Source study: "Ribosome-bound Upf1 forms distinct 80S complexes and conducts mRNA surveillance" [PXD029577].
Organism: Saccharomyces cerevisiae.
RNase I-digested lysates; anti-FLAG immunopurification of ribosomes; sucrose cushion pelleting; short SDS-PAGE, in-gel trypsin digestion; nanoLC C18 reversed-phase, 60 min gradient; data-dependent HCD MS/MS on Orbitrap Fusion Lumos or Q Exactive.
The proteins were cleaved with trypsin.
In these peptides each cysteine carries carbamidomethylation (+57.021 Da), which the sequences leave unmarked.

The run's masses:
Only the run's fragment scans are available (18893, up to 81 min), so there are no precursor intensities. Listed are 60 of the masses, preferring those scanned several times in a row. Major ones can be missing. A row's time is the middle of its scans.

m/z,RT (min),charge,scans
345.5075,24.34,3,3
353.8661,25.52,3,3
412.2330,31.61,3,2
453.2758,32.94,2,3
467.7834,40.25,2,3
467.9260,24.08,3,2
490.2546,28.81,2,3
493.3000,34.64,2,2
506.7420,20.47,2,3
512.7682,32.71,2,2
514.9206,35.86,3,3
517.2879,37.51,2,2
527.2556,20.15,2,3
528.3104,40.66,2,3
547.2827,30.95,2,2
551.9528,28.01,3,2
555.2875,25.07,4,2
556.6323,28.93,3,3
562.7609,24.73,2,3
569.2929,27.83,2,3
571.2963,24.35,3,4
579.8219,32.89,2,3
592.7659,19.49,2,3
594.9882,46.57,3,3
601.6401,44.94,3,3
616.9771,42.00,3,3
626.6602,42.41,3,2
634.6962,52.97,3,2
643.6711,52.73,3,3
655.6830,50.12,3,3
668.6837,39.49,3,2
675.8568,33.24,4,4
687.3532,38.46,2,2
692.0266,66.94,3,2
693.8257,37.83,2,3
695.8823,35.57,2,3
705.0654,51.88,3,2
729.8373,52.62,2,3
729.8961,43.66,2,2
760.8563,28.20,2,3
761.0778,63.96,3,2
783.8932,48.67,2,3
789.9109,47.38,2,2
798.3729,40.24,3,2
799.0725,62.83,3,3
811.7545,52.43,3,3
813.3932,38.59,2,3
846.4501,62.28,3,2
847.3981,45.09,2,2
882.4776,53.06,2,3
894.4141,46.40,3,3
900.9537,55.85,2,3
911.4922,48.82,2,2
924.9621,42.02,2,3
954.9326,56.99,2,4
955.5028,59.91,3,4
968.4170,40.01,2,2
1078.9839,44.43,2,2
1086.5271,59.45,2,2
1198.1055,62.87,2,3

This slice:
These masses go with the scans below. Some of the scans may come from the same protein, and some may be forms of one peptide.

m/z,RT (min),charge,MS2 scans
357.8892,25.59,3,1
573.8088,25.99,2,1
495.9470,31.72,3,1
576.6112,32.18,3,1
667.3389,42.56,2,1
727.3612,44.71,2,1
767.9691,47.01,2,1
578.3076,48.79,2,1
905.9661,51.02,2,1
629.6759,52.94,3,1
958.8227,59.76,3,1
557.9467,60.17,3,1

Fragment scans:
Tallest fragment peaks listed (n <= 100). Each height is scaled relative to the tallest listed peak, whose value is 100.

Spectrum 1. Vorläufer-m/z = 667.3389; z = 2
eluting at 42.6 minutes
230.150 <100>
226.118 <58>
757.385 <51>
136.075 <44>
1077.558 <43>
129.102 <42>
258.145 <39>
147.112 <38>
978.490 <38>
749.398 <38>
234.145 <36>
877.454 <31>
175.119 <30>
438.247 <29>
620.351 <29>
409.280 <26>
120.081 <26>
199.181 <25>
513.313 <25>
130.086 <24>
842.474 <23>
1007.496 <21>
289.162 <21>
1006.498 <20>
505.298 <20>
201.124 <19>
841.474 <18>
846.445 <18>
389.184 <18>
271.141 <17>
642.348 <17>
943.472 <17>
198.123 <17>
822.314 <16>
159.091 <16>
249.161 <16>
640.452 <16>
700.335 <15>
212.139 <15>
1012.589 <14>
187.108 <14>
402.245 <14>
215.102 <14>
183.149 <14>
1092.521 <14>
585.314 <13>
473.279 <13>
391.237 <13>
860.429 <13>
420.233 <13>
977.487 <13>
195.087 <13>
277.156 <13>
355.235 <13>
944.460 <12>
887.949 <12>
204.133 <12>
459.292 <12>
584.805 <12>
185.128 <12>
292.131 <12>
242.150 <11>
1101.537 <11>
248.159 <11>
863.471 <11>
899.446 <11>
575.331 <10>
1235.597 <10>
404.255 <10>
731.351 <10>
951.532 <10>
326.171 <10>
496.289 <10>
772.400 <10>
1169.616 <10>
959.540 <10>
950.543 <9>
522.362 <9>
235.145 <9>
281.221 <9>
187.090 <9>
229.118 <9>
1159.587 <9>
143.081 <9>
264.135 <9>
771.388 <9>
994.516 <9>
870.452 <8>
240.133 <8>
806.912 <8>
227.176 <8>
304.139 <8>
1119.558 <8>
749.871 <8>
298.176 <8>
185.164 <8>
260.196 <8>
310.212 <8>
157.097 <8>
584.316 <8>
What each peak is: y1 (175.119); y3 (289.162); y4 (402.245); y5 (473.279); y6 (620.351); y7 (749.398); y8 (877.454); y9 (1006.498); b2 (215.102); y8-NH3 (860.429); a2 (187.108); Imm-F (120.081); y9 M+1 (1007.496)
Peptide call: VDLEQEFALGGR
Conf.: 99%

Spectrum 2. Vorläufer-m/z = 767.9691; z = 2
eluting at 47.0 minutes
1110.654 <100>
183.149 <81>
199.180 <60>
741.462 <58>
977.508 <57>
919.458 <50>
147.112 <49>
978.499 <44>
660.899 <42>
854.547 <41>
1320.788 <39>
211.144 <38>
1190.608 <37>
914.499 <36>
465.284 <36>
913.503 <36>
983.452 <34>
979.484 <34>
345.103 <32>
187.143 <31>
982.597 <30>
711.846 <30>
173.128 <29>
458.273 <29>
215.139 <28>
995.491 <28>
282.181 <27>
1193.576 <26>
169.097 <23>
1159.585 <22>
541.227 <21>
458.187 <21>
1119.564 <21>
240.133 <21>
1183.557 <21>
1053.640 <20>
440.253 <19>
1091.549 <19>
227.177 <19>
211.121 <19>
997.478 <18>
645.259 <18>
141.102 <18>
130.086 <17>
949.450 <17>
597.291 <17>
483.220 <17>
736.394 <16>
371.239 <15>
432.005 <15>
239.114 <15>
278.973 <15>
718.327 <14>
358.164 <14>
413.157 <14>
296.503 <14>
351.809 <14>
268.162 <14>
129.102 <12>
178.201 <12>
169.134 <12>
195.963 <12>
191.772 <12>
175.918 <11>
What each peak is: y3 (371.239); y4 (458.273); y7 (741.462); y8 (854.547); y9 (982.597); y10 (1053.640); y11 (1110.654); y13 (1320.788); y13++ (660.899); b2 (215.139); a2 (187.143)
Peptide call: LTPIGAQLGIISPVR
Conf.: 99%

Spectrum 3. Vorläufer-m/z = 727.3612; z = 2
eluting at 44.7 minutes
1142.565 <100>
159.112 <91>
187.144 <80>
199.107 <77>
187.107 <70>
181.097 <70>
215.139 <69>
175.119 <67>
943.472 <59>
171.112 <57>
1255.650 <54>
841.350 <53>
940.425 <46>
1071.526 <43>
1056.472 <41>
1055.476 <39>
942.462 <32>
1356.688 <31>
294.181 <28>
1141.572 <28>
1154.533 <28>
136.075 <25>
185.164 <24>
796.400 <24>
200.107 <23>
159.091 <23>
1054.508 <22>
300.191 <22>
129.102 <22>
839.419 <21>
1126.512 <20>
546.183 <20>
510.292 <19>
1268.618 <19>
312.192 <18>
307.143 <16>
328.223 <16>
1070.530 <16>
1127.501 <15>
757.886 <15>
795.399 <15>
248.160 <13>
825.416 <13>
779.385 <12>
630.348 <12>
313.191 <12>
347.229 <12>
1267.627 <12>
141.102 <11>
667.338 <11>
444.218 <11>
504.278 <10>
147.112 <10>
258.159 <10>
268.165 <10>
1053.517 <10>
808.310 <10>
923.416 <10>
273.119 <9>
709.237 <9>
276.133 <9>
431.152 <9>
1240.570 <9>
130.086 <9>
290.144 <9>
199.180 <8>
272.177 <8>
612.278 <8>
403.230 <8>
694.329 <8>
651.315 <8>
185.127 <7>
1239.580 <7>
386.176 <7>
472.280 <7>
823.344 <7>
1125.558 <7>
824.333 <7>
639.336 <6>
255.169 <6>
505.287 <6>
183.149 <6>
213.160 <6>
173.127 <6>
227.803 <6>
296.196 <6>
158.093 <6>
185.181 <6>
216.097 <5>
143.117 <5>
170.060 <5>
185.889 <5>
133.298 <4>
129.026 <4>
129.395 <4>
What each peak is: y1 (147.112); y2 (248.160); y3 (347.229); y4 (510.292); y5 (639.336); y6 (825.416); y8 (1055.476); y9 (1154.533); y10 (1267.627); b2 (187.107); b3 (300.191); y1-H2O (129.102); y1-NH3 (130.086); y7-NH3 (923.416); a2 (159.112); int. DDWE (546.183); Imm-Y (136.075); Imm-W (159.091); y8 M+1 (1056.472)
Peptide call: SVLVDDWEYVTK
Conf.: 99%

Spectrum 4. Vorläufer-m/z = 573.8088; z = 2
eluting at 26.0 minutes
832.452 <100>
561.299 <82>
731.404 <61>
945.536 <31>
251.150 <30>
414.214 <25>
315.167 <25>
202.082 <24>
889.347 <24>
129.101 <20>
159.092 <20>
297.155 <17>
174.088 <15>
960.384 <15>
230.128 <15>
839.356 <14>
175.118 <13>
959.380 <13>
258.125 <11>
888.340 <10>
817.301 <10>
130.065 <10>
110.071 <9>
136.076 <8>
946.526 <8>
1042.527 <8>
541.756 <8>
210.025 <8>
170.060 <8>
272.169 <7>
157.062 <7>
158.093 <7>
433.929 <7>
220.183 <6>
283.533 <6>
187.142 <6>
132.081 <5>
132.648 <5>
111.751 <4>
What each peak is: y1 (175.118); y5 (561.299); y7 (731.404); y8 (832.452); y9 (945.536); b2 (202.082); b3 (315.167); y1-NH3 (158.093); b3-H2O (297.155); a2 (174.088)
Peptide call: NSLTGLPSTTR
Conf.: 99%

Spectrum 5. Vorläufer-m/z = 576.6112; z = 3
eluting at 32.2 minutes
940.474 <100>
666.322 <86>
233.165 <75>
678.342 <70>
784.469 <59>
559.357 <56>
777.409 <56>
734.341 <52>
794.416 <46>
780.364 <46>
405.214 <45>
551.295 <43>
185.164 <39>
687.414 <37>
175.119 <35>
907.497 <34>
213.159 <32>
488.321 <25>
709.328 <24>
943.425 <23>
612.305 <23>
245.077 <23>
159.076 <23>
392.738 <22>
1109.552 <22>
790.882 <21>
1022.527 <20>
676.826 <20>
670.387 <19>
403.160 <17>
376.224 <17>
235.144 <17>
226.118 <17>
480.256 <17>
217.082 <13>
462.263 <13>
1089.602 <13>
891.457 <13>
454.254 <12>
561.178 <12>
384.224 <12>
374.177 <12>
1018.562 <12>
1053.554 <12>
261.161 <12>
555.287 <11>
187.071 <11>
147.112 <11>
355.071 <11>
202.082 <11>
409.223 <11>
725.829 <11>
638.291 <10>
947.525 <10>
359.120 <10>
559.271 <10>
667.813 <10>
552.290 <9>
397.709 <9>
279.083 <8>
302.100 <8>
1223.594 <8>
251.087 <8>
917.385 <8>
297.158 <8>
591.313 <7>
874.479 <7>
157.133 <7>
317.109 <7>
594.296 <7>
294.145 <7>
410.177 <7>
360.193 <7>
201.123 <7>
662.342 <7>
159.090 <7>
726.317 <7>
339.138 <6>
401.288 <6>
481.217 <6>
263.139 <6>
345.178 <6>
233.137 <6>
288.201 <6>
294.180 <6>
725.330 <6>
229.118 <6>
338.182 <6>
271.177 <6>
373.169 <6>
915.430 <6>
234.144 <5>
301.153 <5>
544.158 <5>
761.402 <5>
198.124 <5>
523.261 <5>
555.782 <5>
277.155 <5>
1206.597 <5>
What each peak is: y1 (175.119); y2 (338.182); y3 (409.223); y4 (480.256); y5 (551.295); y6 (666.322); y7 (794.416); y7++ (397.709); y8 (907.497); y8++ (454.254); y9 (1022.527); y10 (1109.552); y10++ (555.287); y11 (1223.594); y11++ (612.305); y12++ (676.826); y13++ (734.341); y14++ (790.882); b2 (261.161); y13-H2O++ (725.330); y13-NH3++ (725.829); b8-NH3 (917.385); a2 (233.165); int. NSD (317.109); int. DEN (359.120)
Peptide call: FLDENSDLKDAAAYR
Conf.: 99%
Probably co-isolated: DAISNHAAYPQASLIR (3+), giving b2 (187.071); y2 (288.201); y3 (401.288); y4 (488.321); y5 (559.357); b6 (638.291); y6 (687.414); b7 (709.328); b8 (780.364); y7 (784.469); b9 (943.425); y8 (947.525); y9 (1018.562); y10 (1089.602)

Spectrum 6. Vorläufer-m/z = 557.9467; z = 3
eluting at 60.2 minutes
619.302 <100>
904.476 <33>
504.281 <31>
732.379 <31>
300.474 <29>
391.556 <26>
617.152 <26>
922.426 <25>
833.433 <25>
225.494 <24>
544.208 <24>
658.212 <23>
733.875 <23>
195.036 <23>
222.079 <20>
What each peak is: y4 (504.281); y5 (619.302); y6 (732.379); y7 (833.433); y8 (904.476); b9-H2O (922.426)
Peptide call: SSFTTMLATIDESLR
Conf.: 90%

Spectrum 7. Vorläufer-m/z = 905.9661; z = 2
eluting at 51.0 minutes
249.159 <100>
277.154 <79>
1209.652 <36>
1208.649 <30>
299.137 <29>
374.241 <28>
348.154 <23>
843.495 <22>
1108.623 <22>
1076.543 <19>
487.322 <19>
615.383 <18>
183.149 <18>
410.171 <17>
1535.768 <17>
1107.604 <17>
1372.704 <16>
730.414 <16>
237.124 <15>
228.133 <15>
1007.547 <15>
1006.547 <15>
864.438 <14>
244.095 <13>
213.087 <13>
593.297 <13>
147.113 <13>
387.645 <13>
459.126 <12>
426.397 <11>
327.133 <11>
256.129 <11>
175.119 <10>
What each peak is: y1 (147.113); y3 (374.241); y4 (487.322); y5 (615.383); y6 (730.414); y7 (843.495); y8 (1006.547); y9 (1107.604); y10 (1208.649); b2 (277.154); a2 (249.159); int. LN (228.133); int. DQ (244.095); int. YY-CO (299.137); int. YY (327.133); y8 M+1 (1007.547); y10 M+1 (1209.652)
Peptide call: YLYYTTYLDQLNIK
Conf.: 99%

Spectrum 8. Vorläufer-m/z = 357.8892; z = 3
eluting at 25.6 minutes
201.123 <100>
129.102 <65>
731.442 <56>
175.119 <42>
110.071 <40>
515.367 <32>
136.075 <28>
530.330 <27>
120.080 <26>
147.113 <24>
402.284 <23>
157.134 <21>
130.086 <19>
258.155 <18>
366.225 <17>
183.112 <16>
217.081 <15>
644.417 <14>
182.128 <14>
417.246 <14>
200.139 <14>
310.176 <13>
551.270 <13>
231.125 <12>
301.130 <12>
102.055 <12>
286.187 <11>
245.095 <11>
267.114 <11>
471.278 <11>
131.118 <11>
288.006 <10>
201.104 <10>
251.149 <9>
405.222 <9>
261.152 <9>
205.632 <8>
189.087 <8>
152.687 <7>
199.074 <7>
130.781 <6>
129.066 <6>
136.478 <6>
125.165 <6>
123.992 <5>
What each peak is: y1 (175.119); y3 (402.284); y4 (515.367); y6 (731.442); y6++ (366.225); y2-NH3 (286.187); y8-NH3++ (471.278); Imm-E (102.055)
Peptide call: IQVSEIVKR
Conf.: 99%

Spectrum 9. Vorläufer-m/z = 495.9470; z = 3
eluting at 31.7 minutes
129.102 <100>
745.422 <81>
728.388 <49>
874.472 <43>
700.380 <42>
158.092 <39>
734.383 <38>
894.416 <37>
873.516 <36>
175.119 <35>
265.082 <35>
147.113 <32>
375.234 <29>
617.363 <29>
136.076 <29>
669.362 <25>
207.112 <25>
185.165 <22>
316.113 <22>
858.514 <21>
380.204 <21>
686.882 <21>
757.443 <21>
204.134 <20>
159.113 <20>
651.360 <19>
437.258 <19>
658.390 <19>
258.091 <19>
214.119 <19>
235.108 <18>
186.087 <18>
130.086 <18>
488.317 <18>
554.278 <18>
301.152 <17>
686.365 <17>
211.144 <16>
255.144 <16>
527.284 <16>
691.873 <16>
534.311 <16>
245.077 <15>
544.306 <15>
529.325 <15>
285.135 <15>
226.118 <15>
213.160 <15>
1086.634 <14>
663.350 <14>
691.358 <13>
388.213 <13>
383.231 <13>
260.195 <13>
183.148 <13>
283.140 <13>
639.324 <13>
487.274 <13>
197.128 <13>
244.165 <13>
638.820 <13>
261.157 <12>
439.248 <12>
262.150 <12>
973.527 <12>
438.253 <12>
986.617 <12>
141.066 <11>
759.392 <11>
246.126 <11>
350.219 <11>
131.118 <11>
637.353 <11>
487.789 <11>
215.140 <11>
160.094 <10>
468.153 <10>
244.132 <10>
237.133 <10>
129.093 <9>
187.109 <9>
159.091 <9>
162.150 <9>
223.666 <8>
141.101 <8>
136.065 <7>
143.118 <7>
What each peak is: y1 (147.113); y2 (204.134); y7 (745.422); y8 (874.472); y9 (973.527); y9++ (487.274); y10 (1086.634); b2 (214.119); b3 (301.152); y1-H2O (129.102); y1-NH3 (130.086); y2-NH3 (187.109); y7-NH3 (728.388); b3-H2O (283.140)
Peptide call: VNSVLVENALKDGK
Conf.: 99%

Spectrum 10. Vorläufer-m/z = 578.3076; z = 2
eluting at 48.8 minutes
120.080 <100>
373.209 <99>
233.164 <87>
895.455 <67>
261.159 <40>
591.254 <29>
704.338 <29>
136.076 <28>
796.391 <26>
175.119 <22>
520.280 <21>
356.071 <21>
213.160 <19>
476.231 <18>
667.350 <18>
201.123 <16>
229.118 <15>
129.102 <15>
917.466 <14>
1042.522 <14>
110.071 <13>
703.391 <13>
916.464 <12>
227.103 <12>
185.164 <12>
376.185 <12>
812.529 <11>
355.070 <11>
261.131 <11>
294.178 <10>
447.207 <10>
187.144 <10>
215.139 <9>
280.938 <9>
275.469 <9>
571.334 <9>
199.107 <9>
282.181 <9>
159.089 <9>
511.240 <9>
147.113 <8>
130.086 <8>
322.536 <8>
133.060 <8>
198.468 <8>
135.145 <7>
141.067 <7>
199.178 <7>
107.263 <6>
What each peak is: y1 (147.113); y3 (373.209); y4 (520.280); y5 (667.350); y6 (796.391); y7 (895.455); y8 (1042.522); b2 (261.159); y1-H2O (129.102); y1-NH3 (130.086); a2 (233.164); int. PE-CO (199.107); int. VE-CO (201.123); int. PE (227.103); int. VE (229.118); int. FVE (376.185); Imm-F (120.080)
Peptide call: LFVEFFPEK
Conf.: 99%

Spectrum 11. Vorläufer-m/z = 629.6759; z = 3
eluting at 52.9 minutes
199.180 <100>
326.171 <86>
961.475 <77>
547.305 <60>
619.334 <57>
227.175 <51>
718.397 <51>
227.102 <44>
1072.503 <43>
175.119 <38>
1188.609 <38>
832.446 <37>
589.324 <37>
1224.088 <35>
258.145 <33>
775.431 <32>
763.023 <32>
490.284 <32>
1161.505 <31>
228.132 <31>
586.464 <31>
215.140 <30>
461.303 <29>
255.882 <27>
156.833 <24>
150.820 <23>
What each peak is: y4 (490.284); y5 (619.334); y6 (718.397); y7 (832.446); y8 (961.475); y10 (1188.609); b2 (227.175); y2-H2O (258.145); y9-NH3 (1072.503); a2 (199.180); int. TL (215.140); int. PE (227.102); int. VQ (228.132); int. PEV (326.171)
Peptide call: LIFPEVVQENVETLEK
Conf.: 90%

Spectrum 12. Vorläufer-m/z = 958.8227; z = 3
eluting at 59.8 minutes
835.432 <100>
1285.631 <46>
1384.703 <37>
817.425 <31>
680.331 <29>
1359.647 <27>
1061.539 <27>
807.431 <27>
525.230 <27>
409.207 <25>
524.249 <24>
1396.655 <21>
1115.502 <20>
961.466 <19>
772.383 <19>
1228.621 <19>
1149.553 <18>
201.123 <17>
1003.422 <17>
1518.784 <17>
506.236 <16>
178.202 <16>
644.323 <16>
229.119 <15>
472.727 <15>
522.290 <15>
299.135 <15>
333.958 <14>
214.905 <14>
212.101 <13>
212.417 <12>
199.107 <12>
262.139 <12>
What each peak is: y2 (262.139); y3 (409.207); y4 (522.290); y6 (772.383); y10 (1228.621); y11 (1285.631); y12 (1384.703); b2 (229.119); b5 (524.249); b8 (835.432); b10 (1061.539); b5-H2O (506.236); b8-H2O (817.425); b13-H2O (1359.647); b13-H2O++ (680.331); a2 (201.123); a8 (807.431); int. PT (199.107)
Peptide call: DIASHPTIPESQTIVGLLDDSYLFDK
Conf.: 90%

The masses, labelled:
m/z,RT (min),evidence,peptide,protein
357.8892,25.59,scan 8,IQVSEIVKR,COG3
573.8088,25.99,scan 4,NSLTGLPSTTR,COG3
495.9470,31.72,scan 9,VNSVLVENALKDGK,GDA1
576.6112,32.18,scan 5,FLDENSDLKDAAAYR,COG3
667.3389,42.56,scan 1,VDLEQEFALGGR,EAF3
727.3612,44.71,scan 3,SVLVDDWEYVTK,EAF3
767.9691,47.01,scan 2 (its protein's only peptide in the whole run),LTPIGAQLGIISPVR,MTO1 (rests on one peptide)
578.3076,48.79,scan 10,LFVEFFPEK,COG3
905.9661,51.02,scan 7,YLYYTTYLDQLNIK,COG3
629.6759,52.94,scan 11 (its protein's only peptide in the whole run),LIFPEVVQENVETLEK,UBC6 (rests on one peptide)
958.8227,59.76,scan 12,DIASHPTIPESQTIVGLLDDSYLFDK,COG3
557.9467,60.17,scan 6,SSFTTMLATIDESLR,COG3

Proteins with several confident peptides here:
- Scans 1 and 3: 2 peptides of Chromatin modification-related protein EAF3 (EAF3, Q12432). These scans cover residues 2-13 and 230-241 of its 401 residues.
- Scans 4, 5, 6, 7, 8, 10 and 12: 7 peptides of Conserved oligomeric Golgi complex subunit 3 (COG3, P40094). These scans cover residues 12-37, 80-93, 178-207, 244-254, 271-279 and 352-360 of its 801 residues.